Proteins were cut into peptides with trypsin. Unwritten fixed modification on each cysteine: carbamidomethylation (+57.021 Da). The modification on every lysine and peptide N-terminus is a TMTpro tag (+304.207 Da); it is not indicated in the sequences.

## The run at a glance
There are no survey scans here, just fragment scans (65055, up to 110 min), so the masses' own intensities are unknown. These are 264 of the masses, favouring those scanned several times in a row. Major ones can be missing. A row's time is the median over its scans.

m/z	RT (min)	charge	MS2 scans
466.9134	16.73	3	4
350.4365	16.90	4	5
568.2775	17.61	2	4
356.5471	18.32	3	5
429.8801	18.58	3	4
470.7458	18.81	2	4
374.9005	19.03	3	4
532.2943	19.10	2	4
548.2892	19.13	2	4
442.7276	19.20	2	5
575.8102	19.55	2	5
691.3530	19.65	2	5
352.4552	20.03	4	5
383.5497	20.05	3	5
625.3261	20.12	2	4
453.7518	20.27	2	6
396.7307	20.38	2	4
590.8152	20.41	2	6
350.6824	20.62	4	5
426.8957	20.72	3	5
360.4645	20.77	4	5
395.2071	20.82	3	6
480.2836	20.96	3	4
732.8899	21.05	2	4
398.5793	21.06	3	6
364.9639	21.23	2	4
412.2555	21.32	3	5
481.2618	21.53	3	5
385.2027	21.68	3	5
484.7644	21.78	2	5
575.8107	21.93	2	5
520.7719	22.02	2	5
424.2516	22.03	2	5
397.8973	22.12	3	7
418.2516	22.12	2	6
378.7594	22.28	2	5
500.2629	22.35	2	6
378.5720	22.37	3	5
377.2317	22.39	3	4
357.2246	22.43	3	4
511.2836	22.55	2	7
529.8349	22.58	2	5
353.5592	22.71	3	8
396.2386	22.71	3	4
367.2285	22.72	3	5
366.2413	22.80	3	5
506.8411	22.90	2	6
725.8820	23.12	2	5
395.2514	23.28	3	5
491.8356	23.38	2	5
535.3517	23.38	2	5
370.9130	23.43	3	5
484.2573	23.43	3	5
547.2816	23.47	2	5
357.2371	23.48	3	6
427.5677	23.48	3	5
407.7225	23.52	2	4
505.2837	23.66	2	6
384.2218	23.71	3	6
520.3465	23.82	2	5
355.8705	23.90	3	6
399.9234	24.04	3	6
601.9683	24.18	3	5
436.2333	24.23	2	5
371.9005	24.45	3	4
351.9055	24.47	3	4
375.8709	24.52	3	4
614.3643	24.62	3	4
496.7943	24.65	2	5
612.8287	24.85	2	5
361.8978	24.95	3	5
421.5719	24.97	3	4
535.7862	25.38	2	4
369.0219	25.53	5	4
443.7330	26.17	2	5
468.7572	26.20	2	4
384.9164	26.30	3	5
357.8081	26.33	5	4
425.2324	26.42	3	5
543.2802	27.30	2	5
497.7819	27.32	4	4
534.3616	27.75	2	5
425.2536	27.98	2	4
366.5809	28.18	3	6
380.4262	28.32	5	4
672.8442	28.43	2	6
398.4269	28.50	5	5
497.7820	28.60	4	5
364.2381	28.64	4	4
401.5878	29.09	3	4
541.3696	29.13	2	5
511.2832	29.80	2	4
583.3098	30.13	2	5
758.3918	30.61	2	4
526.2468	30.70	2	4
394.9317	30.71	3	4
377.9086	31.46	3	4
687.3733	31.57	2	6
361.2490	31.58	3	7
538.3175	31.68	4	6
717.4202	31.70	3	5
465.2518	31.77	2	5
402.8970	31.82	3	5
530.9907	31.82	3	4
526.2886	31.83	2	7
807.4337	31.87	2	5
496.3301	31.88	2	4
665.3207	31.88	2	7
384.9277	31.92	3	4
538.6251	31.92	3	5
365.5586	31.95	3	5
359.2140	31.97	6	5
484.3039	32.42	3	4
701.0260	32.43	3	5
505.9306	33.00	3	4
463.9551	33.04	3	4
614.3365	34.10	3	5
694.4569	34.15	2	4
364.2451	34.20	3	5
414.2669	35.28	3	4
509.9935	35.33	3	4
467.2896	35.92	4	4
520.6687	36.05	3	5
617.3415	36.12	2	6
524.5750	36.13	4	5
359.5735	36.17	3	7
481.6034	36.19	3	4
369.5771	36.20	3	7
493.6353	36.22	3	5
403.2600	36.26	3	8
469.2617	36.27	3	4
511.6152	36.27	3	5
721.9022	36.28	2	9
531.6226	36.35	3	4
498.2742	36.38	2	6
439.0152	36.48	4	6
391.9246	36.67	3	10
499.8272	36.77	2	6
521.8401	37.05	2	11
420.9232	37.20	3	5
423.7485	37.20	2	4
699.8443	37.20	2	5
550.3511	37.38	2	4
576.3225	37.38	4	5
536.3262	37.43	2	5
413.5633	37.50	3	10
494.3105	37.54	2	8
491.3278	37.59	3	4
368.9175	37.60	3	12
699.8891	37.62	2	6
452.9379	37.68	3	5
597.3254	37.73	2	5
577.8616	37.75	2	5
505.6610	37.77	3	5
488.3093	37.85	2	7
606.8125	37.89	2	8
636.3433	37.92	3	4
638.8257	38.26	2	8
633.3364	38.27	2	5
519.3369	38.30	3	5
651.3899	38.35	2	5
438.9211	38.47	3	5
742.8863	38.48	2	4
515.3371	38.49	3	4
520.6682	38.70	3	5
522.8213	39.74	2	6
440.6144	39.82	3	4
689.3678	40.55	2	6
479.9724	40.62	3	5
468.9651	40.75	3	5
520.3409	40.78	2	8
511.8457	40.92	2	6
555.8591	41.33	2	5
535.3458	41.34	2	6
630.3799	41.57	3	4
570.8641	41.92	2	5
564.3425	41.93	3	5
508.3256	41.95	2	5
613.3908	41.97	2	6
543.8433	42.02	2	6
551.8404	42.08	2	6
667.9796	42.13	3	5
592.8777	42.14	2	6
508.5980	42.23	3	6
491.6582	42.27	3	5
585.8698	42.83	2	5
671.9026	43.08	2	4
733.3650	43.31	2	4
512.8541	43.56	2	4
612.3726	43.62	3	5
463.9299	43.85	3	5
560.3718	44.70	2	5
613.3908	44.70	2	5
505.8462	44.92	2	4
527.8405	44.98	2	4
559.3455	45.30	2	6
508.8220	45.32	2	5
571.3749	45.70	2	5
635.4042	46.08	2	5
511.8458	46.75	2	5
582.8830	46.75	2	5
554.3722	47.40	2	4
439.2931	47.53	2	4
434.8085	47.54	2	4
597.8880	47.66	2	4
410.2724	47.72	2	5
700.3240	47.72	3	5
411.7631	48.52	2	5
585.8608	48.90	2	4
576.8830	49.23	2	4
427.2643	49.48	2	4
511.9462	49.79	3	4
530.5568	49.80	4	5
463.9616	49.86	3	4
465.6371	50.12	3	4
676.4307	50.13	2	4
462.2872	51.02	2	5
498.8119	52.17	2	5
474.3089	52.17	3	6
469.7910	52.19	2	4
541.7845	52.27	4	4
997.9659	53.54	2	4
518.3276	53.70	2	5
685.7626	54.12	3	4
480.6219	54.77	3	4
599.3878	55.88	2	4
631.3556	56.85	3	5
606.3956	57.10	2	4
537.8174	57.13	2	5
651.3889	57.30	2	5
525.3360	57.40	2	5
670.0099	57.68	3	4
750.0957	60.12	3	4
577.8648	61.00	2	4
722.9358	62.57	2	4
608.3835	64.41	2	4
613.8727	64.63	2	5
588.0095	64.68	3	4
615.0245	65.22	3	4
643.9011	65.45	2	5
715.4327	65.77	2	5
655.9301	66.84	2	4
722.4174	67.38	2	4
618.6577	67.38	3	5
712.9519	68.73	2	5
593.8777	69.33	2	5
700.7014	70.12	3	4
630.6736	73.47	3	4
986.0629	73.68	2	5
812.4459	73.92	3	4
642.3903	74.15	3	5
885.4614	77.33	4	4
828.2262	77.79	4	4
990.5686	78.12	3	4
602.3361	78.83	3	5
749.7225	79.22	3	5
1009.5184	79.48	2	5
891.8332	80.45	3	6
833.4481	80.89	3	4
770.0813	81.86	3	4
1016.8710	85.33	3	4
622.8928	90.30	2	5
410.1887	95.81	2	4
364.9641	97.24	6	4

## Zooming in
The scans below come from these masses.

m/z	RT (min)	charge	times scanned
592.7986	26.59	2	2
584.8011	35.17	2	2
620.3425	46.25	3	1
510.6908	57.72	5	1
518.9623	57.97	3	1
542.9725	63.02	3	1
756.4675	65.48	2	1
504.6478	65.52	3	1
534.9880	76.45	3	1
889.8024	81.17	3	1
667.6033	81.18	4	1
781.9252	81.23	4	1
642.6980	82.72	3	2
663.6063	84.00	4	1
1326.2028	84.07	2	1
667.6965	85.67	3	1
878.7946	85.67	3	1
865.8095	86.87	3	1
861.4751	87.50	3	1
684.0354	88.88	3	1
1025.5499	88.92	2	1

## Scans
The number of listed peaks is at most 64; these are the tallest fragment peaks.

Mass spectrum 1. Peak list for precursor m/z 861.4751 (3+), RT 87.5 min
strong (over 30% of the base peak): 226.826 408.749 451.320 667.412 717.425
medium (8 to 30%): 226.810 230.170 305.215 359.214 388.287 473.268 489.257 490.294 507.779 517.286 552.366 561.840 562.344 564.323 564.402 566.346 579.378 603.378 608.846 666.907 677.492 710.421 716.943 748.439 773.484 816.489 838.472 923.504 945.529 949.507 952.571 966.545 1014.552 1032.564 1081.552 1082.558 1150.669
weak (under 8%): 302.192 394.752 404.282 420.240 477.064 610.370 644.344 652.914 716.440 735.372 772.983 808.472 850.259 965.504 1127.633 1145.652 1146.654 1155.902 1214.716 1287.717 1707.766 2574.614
Peak assignments: 451.320 (y1), 579.378 (y2), 710.421 (y3), 838.472 (y4), 966.545 (y5), 1081.552 (y6), 490.294 (b2), 603.378 (b3), 717.425 (b4), 816.489 (b5), 945.529 (b6), 1032.564 (b7), 1145.652 (b8), 1287.717 (b10), 562.344 (y2-NH3), 949.507 (y5-NH3), 473.268 (b2-NH3), 1014.552 (b7-H2O), 1127.633 (b8-H2O), 305.215 (whole tag), 1082.558 (y6+i), 1146.654 (b8+i)
Call: ANINVESLAATLDQQMQK [very high]

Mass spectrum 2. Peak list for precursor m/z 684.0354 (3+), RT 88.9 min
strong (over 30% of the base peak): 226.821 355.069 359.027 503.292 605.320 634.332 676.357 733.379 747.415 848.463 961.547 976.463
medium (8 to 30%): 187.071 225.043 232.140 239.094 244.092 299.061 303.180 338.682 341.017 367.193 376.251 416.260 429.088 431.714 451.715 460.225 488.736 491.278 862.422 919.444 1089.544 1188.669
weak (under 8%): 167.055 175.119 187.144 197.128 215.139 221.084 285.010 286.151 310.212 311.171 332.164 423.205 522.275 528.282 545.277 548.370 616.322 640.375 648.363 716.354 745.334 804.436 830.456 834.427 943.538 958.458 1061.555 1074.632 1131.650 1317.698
Peak assignments: 175.119 (y1), 232.140 (y2), 303.180 (y3), 416.260 (y4), 503.292 (y5), 634.332 (y6), 747.415 (y7), 848.463 (y8), 961.547 (y9), 1074.632 (y10), 1131.650 (y11), 1188.669 (y12), 376.251 (b1), 491.278 (b2), 605.320 (b3), 676.357 (b4), 733.379 (b5), 862.422 (b6), 919.444 (b7), 976.463 (b8), 1089.544 (b9), 286.151 (y3-NH3), 616.322 (y6-H2O), 830.456 (y8-H2O), 943.538 (y9-H2O), 716.354 (b5-NH3), 958.458 (b8-H2O), 648.363 (a4), 834.427 (a6), 1061.555 (a9), 187.071 (internal GE), 187.144 (internal LT-CO), 197.128 (internal LT-H2O), 215.139 (internal LT), 244.092 (internal GEG), 332.164 (internal LMS)
Call: ADNAGEGGILTLMSLAGR [very high]

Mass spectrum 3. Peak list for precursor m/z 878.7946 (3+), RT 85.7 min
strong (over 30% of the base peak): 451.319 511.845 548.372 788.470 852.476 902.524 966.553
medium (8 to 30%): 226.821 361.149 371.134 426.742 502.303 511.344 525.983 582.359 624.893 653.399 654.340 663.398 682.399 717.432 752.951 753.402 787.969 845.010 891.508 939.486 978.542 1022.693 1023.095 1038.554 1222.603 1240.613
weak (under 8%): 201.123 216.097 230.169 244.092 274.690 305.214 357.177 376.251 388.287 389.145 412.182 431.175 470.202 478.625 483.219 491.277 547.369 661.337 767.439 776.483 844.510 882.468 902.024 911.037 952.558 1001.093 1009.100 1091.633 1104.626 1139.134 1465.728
Peak assignments: 451.319 (y1), 582.359 (y2), 653.399 (y3), 767.439 (y4), 882.468 (y5), 939.486 (y6), 1038.554 (y7), 376.251 (b1), 491.277 (b2), 654.340 (b3), 753.402 (b4), 852.476 (b5), 1240.613 (b9), 1222.603 (b9-H2O), 1465.728 (b12-H2O), 389.145 (internal FN(-17.03)GS), 305.214 (whole tag)
Call: ADYVVFN(-17.03)GSVGSLVGDNAMK [moderate]

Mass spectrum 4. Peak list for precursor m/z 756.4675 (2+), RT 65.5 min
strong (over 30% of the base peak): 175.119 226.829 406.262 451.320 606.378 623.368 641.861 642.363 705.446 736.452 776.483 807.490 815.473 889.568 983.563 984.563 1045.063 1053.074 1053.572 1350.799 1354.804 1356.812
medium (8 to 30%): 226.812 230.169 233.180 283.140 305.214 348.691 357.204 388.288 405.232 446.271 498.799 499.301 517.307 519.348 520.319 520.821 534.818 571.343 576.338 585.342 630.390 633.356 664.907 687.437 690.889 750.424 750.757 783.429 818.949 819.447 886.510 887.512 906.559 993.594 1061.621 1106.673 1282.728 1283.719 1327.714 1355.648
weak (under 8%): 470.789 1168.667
Peak assignments: 451.320 (y1), 623.368 (y3), 736.452 (y4), 807.490 (y5), 906.559 (y6), 993.594 (y7), 1106.673 (y8), 406.262 (b1), 519.348 (b2), 606.378 (b3), 705.446 (b4), 776.483 (b5), 889.568 (b6), 1061.621 (b8), 687.437 (b4-H2O), 305.214 (whole tag)
Call: TLSVAIGDK [very high]
Probably co-isolated: HRDLLGATNPANALAGTLR (3+), giving 175.119 (y1), 446.271 (y4), 517.307 (y5), 630.390 (y6), 815.473 (y8), 886.510 (y9), 983.563 (y10)

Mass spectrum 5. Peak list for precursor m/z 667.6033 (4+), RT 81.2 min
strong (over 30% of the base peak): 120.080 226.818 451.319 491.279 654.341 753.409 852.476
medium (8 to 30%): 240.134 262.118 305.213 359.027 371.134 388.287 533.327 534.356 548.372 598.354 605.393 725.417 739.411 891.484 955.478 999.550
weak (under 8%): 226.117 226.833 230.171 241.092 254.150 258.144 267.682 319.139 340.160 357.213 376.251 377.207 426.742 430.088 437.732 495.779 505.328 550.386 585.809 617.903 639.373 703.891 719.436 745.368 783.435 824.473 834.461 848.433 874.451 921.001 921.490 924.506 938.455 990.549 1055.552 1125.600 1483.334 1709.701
Peak assignments: 451.319 (y1), 598.354 (y2), 783.435 (y4), 955.478 (y6), 376.251 (b1), 491.279 (b2), 654.341 (b3), 753.409 (b4), 852.476 (b5), 999.550 (b6), 534.356 (y2-CH4SO), 605.393 (y3-CH4SO), 719.436 (y4-CH4SO), 891.484 (y6-CH4SO), 938.455 (y6-NH3), 990.549 (y7-CH4SO), 834.461 (b5-H2O), 725.417 (a4), 240.134 (internal GSL-H2O), 258.144 (internal GSL), 262.118 (internal FN), 319.139 (internal FNG), 357.213 (internal VGSL), 120.080 (F immonium), 305.213 (whole tag)
Call: ADYVVFNGSVGSLVGDNAM(+15.99)K [very high]

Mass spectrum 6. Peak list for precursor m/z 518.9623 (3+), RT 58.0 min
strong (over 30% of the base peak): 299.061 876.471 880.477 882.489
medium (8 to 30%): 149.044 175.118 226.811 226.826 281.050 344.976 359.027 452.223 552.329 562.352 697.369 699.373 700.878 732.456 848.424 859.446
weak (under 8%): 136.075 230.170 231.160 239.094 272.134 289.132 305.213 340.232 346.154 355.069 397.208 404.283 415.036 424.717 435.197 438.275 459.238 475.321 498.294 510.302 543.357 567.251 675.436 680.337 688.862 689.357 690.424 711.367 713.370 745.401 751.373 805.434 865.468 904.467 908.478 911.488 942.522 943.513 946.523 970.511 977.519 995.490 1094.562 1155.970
Peak assignments: 175.118 (y1), 452.223 (y3), 567.251 (y4), 680.337 (y5), 751.373 (y6), 848.424 (y7), 424.717 (y7(2+)), 995.490 (y8), 1094.562 (y9), 231.160 (b1(2+)), 438.275 (b5(2+)), 552.329 (b7(2+)), 272.134 (y2-NH3), 435.197 (y3-NH3), 543.357 (b2-NH3), 690.424 (b3-NH3), 397.208 (internal PAID), 136.075 (Y immonium), 305.213 (whole tag)
Call: RVFPAIDYNR [very high]

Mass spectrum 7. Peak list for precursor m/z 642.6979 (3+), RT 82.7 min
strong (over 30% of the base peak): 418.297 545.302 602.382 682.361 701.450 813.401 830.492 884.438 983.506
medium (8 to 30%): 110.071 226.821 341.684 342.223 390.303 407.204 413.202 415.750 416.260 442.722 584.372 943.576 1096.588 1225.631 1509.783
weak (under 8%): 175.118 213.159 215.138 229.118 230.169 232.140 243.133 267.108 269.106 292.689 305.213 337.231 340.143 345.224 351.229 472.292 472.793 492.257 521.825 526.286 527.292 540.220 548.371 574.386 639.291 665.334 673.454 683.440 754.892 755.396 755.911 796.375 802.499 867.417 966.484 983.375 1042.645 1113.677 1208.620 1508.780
Peak assignments: 175.118 (y1), 232.140 (y2), 345.224 (y3), 416.260 (y4), 545.302 (y5), 682.361 (y6), 341.684 (y6(2+)), 813.401 (y7), 407.204 (y7(2+)), 884.438 (y8), 442.722 (y8(2+)), 983.506 (y9), 492.257 (y9(2+)), 1096.588 (y10), 1225.631 (y11), 1508.780 (y14), 754.892 (y14(2+)), 418.297 (b1), 602.382 (b3), 701.450 (b4), 830.492 (b5), 943.576 (b6), 1042.645 (b7), 1113.677 (b8), 755.911 (b11(2+)), 527.292 (y5-H2O), 665.334 (y6-NH3), 796.375 (y7-NH3), 867.417 (y8-NH3), 966.484 (y9-NH3), 584.372 (b3-H2O), 683.440 (b4-H2O), 390.303 (a1), 574.386 (a3), 673.454 (a4), 802.499 (a5), 213.159 (internal IV), 215.138 (internal EI-CO), 229.118 (internal VE), 243.133 (internal EI), 267.108 (internal HE), 269.106 (internal MH), 340.143 (internal AMH), 413.202 (internal PSVE), 526.286 (internal PSVEI), 110.071 (H immonium), 305.213 (whole tag), 755.396 (y14(2+)+i), 1509.783 (y14+i)
Call: LPSVEIVAMHEALGR [very high]

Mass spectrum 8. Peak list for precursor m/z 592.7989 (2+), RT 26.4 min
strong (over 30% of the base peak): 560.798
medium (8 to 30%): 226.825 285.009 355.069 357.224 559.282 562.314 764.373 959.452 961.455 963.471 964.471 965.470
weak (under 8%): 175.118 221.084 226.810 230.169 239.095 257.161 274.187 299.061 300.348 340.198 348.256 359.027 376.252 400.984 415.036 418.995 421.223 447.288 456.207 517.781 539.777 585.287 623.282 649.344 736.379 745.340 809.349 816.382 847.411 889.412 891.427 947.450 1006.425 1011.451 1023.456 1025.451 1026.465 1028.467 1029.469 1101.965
Peak assignments: 175.118 (y1), 274.187 (y2), 421.223 (y3), 623.282 (y5), 809.349 (y7), 376.252 (b1), 447.288 (b2), 562.314 (b3), 649.344 (b4), 764.373 (b5), 257.161 (y2-NH3), 357.224 (y3-CH4SO), 559.282 (y5-CH4SO), 847.411 (b6-CH4SO), 348.256 (a1), 736.379 (a5), 560.798 (precursor-CH4SO(2+))
Call: AADSDM(+15.99)VR [high]

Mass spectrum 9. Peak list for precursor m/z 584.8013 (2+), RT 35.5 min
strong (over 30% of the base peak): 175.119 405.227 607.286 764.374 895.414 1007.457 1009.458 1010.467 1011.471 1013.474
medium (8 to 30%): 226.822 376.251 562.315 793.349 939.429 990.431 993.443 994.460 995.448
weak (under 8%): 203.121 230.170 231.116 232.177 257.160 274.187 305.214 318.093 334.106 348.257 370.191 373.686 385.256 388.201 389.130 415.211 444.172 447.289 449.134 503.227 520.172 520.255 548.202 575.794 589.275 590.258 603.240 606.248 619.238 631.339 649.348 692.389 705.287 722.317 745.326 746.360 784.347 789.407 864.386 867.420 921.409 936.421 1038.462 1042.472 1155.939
Compared with scan 8, this peptide measures about 16.00 Da lighter. The peaks in common include that scan's b1, b2, b3, b4, b5, y1 and y2. Moved by the same mass: scan 8's y3 to 405.227, y5 to 607.286, y7 to 793.349.
Peak assignments: 175.119 (y1), 274.187 (y2), 405.227 (y3), 520.255 (y4), 607.286 (y5), 722.317 (y6), 793.349 (y7), 376.251 (b1), 447.289 (b2), 562.315 (b3), 649.348 (b4), 764.374 (b5), 895.414 (b6), 257.160 (y2-NH3), 388.201 (y3-NH3), 503.227 (y4-NH3), 589.275 (y5-H2O), 590.258 (y5-NH3), 705.287 (y6-NH3), 631.339 (b4-H2O), 746.360 (b5-H2O), 348.257 (a1), 867.420 (a6), 575.794 (precursor-H2O(2+)), 203.121 (internal MV-CO), 231.116 (internal MV), 318.093 (internal DSD), 334.106 (internal SDM), 389.130 (internal ADSD), 449.134 (internal DSDM), 305.214 (whole tag)
Call: AADSDMVR [very high]

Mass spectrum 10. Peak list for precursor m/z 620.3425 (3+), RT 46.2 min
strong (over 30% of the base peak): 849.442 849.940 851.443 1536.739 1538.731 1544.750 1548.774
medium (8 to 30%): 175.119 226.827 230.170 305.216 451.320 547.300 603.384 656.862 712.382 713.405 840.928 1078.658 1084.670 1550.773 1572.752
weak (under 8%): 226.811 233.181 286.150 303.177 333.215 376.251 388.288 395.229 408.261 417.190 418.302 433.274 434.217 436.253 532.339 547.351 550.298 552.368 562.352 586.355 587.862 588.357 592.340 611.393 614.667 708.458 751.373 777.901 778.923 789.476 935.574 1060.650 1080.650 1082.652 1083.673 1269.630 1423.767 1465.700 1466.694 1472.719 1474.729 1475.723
Peak assignments: 175.119 (y1), 303.177 (y2), 434.217 (y3), 547.300 (y4), 1423.767 (y9), 712.382 (y9(2+)), 436.253 (b1), 550.298 (b2), 751.373 (b4), 592.340 (b5(2+)), 656.862 (b6(2+)), 713.405 (b7(2+)), 778.923 (b8(2+)), 286.150 (y2-NH3), 417.190 (y3-NH3), 408.261 (a1), 614.667 (precursor-NH3(3+)), 305.216 (whole tag)
Call: MNSNKELMQR [very high]

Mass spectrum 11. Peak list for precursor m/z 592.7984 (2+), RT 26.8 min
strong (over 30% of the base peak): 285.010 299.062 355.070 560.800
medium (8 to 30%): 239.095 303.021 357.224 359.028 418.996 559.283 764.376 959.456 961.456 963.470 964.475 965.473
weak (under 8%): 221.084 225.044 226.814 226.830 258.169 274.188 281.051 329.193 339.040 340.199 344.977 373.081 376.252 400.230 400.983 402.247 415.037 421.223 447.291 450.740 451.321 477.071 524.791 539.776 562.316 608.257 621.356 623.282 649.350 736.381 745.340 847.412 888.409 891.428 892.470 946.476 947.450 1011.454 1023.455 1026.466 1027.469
The same precursor as scan 8 and at about the same time. Recurring here: that scan's b1, b2, b3, b4, b5, y2, y3 and y5.
Peak assignments: 274.188 (y2), 421.223 (y3), 623.282 (y5), 376.252 (b1), 447.291 (b2), 562.316 (b3), 649.350 (b4), 764.376 (b5), 357.224 (y3-CH4SO), 559.283 (y5-CH4SO), 847.412 (b6-CH4SO), 946.476 (b7-CH4SO), 621.356 (a4), 736.381 (a5), 560.800 (precursor-CH4SO(2+))
Call: AADSDM(+15.99)VR [high]

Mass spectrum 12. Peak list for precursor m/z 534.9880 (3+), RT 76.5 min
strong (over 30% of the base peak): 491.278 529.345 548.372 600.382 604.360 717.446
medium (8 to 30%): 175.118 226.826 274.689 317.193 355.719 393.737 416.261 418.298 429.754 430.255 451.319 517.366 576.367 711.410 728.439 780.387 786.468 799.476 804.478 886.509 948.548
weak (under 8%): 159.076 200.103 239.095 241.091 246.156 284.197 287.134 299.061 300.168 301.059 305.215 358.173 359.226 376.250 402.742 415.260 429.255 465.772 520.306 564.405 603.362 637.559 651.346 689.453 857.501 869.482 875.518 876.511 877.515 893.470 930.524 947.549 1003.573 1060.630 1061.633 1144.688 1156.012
Peak assignments: 175.118 (y1), 246.156 (y2), 317.193 (y3), 416.261 (y4), 529.345 (y5), 600.382 (y6), 728.439 (y7), 799.476 (y8), 886.509 (y9), 376.250 (b1), 491.278 (b2), 604.360 (b3), 717.446 (b4), 804.478 (b5), 875.518 (b6), 1003.573 (b7), 300.168 (y3-NH3), 711.410 (y7-NH3), 869.482 (y9-NH3), 786.468 (b5-H2O), 857.501 (b6-H2O), 576.367 (a3), 689.453 (a4), 159.076 (internal SA), 200.103 (internal AQ), 284.197 (internal ALV), 287.134 (internal SAQ), 358.173 (internal SAQA), 305.215 (whole tag)
Call: ADLLSAQALVAAR [very high]

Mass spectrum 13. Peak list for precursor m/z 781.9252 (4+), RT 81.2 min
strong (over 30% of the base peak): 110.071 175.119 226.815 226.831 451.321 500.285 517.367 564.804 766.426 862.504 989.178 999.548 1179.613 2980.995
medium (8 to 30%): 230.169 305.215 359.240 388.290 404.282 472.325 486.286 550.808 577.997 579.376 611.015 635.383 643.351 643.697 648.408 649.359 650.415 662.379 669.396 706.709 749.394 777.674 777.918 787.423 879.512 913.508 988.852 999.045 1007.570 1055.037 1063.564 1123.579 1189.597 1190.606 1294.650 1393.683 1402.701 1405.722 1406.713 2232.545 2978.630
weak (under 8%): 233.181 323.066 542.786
Peak assignments: 175.119 (y1), 359.240 (y3), 472.325 (y4), 635.383 (y5), 766.426 (y6), 879.512 (y7), 1007.570 (y8), 1179.613 (y10), 1294.650 (y11), 913.508 (y13(2+)), 999.045 (y15(2+)), 1063.564 (y16(2+)), 1189.597 (y18(2+)), 404.282 (b1), 517.367 (b2), 648.408 (b3), 862.504 (b5), 999.548 (b6), 500.285 (b6(2+)), 564.804 (b7(2+)), 577.997 (b10(3+)), 611.015 (b11(3+)), 649.359 (b12(3+)), 706.709 (b14(3+)), 1123.579 (b15(2+)), 749.394 (b15(3+)), 1055.037 (y16-NH3(2+)), 777.674 (precursor-NH3(4+)), 110.071 (H immonium), 305.215 (whole tag), 777.918 (precursor-NH3(4+)+i)
Call: VIMVDHEGNKVDGDQIMYIIAR [very high]

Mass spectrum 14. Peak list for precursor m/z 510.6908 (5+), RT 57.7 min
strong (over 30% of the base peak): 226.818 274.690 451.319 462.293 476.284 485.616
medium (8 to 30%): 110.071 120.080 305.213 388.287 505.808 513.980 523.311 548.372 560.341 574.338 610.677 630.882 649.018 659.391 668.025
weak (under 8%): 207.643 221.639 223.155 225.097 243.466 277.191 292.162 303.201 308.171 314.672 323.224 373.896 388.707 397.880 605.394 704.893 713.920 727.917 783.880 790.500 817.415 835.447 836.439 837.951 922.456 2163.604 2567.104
Peak assignments: 451.319 (y1), 548.372 (y2), 274.690 (y2(2+)), 605.394 (y3), 303.201 (y3(2+)), 835.447 (y5), 462.293 (b3(2+)), 505.808 (b4(2+)), 574.338 (b5(2+)), 630.882 (b6(2+)), 659.391 (b7(2+)), 727.917 (b8(2+)), 485.616 (b8(3+)), 523.311 (b9(3+)), 610.677 (b11(3+)), 649.018 (b12(3+)), 668.025 (b13(3+)), 225.097 (internal SH), 308.171 (internal HLG), 110.071 (H immonium), 120.080 (F immonium), 305.213 (whole tag)
Call: KADSHLGHLFDDGPK [very high]

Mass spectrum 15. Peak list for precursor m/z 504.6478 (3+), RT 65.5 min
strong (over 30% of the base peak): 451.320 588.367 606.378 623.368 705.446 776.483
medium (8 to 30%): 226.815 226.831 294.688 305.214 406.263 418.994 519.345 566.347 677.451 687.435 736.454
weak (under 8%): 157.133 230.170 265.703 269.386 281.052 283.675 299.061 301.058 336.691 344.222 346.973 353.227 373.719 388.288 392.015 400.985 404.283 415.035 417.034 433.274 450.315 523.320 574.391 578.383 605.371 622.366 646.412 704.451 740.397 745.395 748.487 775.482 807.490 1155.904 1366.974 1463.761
Same neutral mass as scan 4, in a different charge state and at about the same time. Recurring here: scan 4's b2, b3, b4, b5, y1, y3, y4 and y5.
Peak assignments: 451.320 (y1), 566.347 (y2), 283.675 (y2(2+)), 623.368 (y3), 736.454 (y4), 807.490 (y5), 406.263 (b1), 519.345 (b2), 606.378 (b3), 705.446 (b4), 776.483 (b5), 588.367 (b3-H2O), 687.435 (b4-H2O), 578.383 (a3), 677.451 (a4), 748.487 (a5), 305.214 (whole tag)
Call: TLSVAIGDK [very high]

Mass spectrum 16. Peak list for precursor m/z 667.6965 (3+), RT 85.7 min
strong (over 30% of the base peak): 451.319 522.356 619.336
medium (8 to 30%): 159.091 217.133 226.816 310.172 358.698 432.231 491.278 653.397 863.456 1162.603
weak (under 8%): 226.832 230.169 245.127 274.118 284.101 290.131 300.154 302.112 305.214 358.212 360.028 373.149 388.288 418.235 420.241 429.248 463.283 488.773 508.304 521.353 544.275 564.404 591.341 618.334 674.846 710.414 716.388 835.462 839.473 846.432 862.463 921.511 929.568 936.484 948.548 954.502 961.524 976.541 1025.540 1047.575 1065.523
Peak assignments: 451.319 (y1), 522.356 (y2), 653.397 (y3), 839.473 (y4), 954.502 (y5), 1025.540 (y6), 420.241 (b1), 491.278 (b2), 619.336 (b3), 716.388 (b4), 863.456 (b5), 976.541 (b6), 1047.575 (b7), 1162.603 (b8), 936.484 (y5-H2O), 846.432 (b5-NH3), 463.283 (a2), 591.341 (a3), 835.462 (a5), 948.548 (a6), 217.133 (internal PF-CO), 245.127 (internal PF), 274.118 (internal DW-CO), 300.154 (internal IAD), 302.112 (internal DW), 358.212 (internal PFI), 373.149 (internal ADW), 429.248 (internal PFIA), 544.275 (internal PFIAD), 159.091 (W immonium), 305.214 (whole tag)
Call: DAQPFIADWMAK [very high]

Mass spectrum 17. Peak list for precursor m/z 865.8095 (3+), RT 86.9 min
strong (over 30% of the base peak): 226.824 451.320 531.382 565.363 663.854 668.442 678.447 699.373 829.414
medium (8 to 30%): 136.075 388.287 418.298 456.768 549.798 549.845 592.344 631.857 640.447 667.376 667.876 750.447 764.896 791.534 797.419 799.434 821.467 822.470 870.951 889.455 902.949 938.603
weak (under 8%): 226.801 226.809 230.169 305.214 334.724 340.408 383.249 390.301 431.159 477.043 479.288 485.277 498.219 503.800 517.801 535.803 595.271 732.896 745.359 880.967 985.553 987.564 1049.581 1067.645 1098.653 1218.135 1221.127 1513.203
Peak assignments: 451.320 (y1), 565.363 (y2), 678.447 (y3), 791.534 (y4), 938.603 (y5), 1067.645 (y6), 418.298 (b1), 531.382 (b2), 668.442 (b3), 334.724 (b3(2+)), 383.249 (b4(2+)), 456.768 (b5(2+)), 485.277 (b6(2+)), 549.798 (b7(2+)), 663.854 (b9(2+)), 699.373 (b10(2+)), 764.896 (b11(2+)), 829.414 (b12(2+)), 902.949 (b13(2+)), 390.301 (a1), 640.447 (a3), 431.159 (internal PM(+15.99)GE), 305.214 (whole tag)
Call: IIHPM(+15.99)GEIDAMEFLINK [very high]

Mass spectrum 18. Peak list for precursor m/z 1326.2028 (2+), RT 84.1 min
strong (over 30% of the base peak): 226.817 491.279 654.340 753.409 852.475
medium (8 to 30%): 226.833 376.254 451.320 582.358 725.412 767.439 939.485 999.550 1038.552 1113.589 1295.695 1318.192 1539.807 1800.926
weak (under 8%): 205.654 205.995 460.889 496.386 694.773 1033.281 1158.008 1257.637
Relative to scan 5, this peptide measures about 15.99 Da lighter. The peaks in common include that scan's b1, b2, b3, b4, b5, b6 and y1. Moved by the same mass: scan 5's y2 to 582.358, y4 to 767.439, y6 to 939.485.
Peak assignments: 451.320 (y1), 582.358 (y2), 767.439 (y4), 939.485 (y6), 1038.552 (y7), 1295.695 (y10), 376.254 (b1), 491.279 (b2), 654.340 (b3), 753.409 (b4), 852.475 (b5), 999.550 (b6), 1113.589 (b7), 1257.637 (b9), 725.412 (a4)
Call: ADYVVFNGSVGSLVGDNAMK [very high]

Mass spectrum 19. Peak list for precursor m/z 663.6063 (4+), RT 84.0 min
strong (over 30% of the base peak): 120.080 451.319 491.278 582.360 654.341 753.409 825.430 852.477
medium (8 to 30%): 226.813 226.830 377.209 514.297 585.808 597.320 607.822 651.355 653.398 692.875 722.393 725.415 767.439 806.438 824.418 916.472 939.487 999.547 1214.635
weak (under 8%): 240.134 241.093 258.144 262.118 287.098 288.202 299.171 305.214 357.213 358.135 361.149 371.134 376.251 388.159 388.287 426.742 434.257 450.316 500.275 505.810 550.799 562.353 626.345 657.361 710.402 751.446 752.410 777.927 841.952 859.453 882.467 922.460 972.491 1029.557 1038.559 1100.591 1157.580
The same neutral mass as scan 18, at another charge and at about the same time. The peaks in common include that scan's b4, b5, b6, y1, y2, y4, y6 and y7.
Peak assignments: 451.319 (y1), 582.360 (y2), 653.398 (y3), 767.439 (y4), 882.467 (y5), 939.487 (y6), 1038.559 (y7), 500.275 (y17(4+)), 376.251 (b1), 491.278 (b2), 654.341 (b3), 753.409 (b4), 852.477 (b5), 999.547 (b6), 922.460 (y6-NH3), 626.345 (a3), 725.415 (a4), 240.134 (internal GSL-H2O), 258.144 (internal GSL), 262.118 (internal FN), 287.098 (internal GDN), 357.213 (internal VGSL), 358.135 (internal GDNA), 120.080 (F immonium), 305.214 (whole tag)
Call: ADYVVFNGSVGSLVGDNAMK [very high]
Probably co-isolated: EYIDFAGGIAVNALGHAHPELR (4+), giving 288.202 (y2), 514.297 (y4), 597.320 (b2), 651.355 (y5), 710.402 (b3), 722.393 (y6), 825.430 (b4), 859.453 (y7), 916.472 (y8), 1029.557 (y9), 1100.591 (y10), 1157.580 (b8), 1214.635 (y11)

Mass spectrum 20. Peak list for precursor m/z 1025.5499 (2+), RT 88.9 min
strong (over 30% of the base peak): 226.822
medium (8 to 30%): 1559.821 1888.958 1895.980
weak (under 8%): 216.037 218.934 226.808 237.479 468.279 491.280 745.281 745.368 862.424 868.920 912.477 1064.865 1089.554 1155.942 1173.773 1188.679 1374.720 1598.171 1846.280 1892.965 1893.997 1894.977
The same neutral mass as scan 2, in a different charge state and at about the same time. Shared peaks include that scan's b2, b6, b9 and y12.
Peak assignments: 1188.679 (y12), 1559.821 (y16), 491.280 (b2), 862.424 (b6), 1089.554 (b9)
Call: ADNAGEGGILTLMSLAGR [low]

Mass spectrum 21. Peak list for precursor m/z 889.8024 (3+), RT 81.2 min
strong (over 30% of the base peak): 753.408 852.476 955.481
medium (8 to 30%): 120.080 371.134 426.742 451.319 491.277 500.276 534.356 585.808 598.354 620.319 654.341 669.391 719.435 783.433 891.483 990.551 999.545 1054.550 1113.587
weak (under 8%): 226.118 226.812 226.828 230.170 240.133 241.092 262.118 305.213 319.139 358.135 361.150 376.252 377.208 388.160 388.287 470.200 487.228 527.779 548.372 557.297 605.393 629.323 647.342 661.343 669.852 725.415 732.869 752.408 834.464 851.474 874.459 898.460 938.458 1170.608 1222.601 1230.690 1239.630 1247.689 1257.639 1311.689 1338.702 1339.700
The same neutral mass as scan 5, at another charge and at about the same time. Recurring here: that scan's b3, b4, b5, b6, y1, y2, y4 and y6.
Peak assignments: 451.319 (y1), 598.354 (y2), 669.391 (y3), 783.433 (y4), 898.460 (y5), 955.481 (y6), 1054.550 (y7), 527.779 (y7(2+)), 1311.689 (y10), 376.252 (b1), 491.277 (b2), 654.341 (b3), 753.408 (b4), 852.476 (b5), 999.545 (b6), 1113.587 (b7), 1170.608 (b8), 1257.639 (b9), 534.356 (y2-CH4SO), 605.393 (y3-CH4SO), 719.435 (y4-CH4SO), 891.483 (y6-CH4SO), 938.458 (y6-NH3), 990.551 (y7-CH4SO), 1247.689 (y10-CH4SO), 647.342 (y10-H2O(2+)), 834.464 (b5-H2O), 1239.630 (b9-H2O), 1338.702 (b10-H2O), 725.415 (a4), 262.118 (internal FN), 319.139 (internal FNG), 358.135 (internal GDNA), 120.080 (F immonium), 305.213 (whole tag), 1339.700 (b10-H2O+i)
Call: ADYVVFNGSVGSLVGDNAM(+15.99)K [very high]

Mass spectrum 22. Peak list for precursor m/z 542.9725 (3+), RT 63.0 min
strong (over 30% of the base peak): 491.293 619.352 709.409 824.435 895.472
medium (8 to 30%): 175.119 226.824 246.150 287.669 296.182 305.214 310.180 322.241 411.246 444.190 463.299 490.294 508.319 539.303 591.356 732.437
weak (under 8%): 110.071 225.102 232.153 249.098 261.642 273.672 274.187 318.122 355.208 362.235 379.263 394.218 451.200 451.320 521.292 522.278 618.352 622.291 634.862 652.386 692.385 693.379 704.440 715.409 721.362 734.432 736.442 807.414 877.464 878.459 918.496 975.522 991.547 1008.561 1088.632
Peak assignments: 175.119 (y1), 274.187 (y2), 411.246 (y3), 539.303 (y4), 652.386 (y5), 709.409 (y6), 355.208 (y6(2+)), 824.435 (y7), 895.472 (y8), 1008.561 (y9), 491.293 (b1), 619.352 (b2), 732.437 (b3), 918.496 (b5), 975.522 (b6), 394.218 (y3-NH3), 521.292 (y4-H2O), 522.278 (y4-NH3), 261.642 (y4-NH3(2+)), 692.385 (y6-NH3), 807.414 (y7-NH3), 715.409 (b3-NH3), 463.299 (a1), 591.356 (a2), 704.440 (a3), 110.071 (H immonium), 305.214 (whole tag)
Call: WQIAN(+0.98)GIQHVR [very high]

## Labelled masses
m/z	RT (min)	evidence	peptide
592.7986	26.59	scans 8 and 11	AADSDM(+15.99)VR
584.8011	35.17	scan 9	AADSDMVR
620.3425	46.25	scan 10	MNSNKELMQR
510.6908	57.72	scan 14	KADSHLGHLFDDGPK
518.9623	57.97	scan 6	RVFPAIDYNR
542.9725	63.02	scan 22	WQIAN(+0.98)GIQHVR
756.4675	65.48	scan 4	TLSVAIGDK
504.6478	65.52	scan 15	TLSVAIGDK
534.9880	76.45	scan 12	ADLLSAQALVAAR
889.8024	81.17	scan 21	ADYVVFNGSVGSLVGDNAM(+15.99)K
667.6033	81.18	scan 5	ADYVVFNGSVGSLVGDNAM(+15.99)K
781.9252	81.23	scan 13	VIMVDHEGNKVDGDQIMYIIAR
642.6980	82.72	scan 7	LPSVEIVAMHEALGR
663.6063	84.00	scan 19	ADYVVFNGSVGSLVGDNAMK
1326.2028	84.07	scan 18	ADYVVFNGSVGSLVGDNAMK
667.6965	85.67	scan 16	DAQPFIADWMAK
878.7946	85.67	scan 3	ADYVVFN(-17.03)GSVGSLVGDNAMK (uncertain)
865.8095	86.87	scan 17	IIHPM(+15.99)GEIDAMEFLINK
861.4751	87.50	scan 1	ANINVESLAATLDQQMQK
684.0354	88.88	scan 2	ADNAGEGGILTLMSLAGR
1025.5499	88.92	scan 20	ADNAGEGGILTLMSLAGR (uncertain)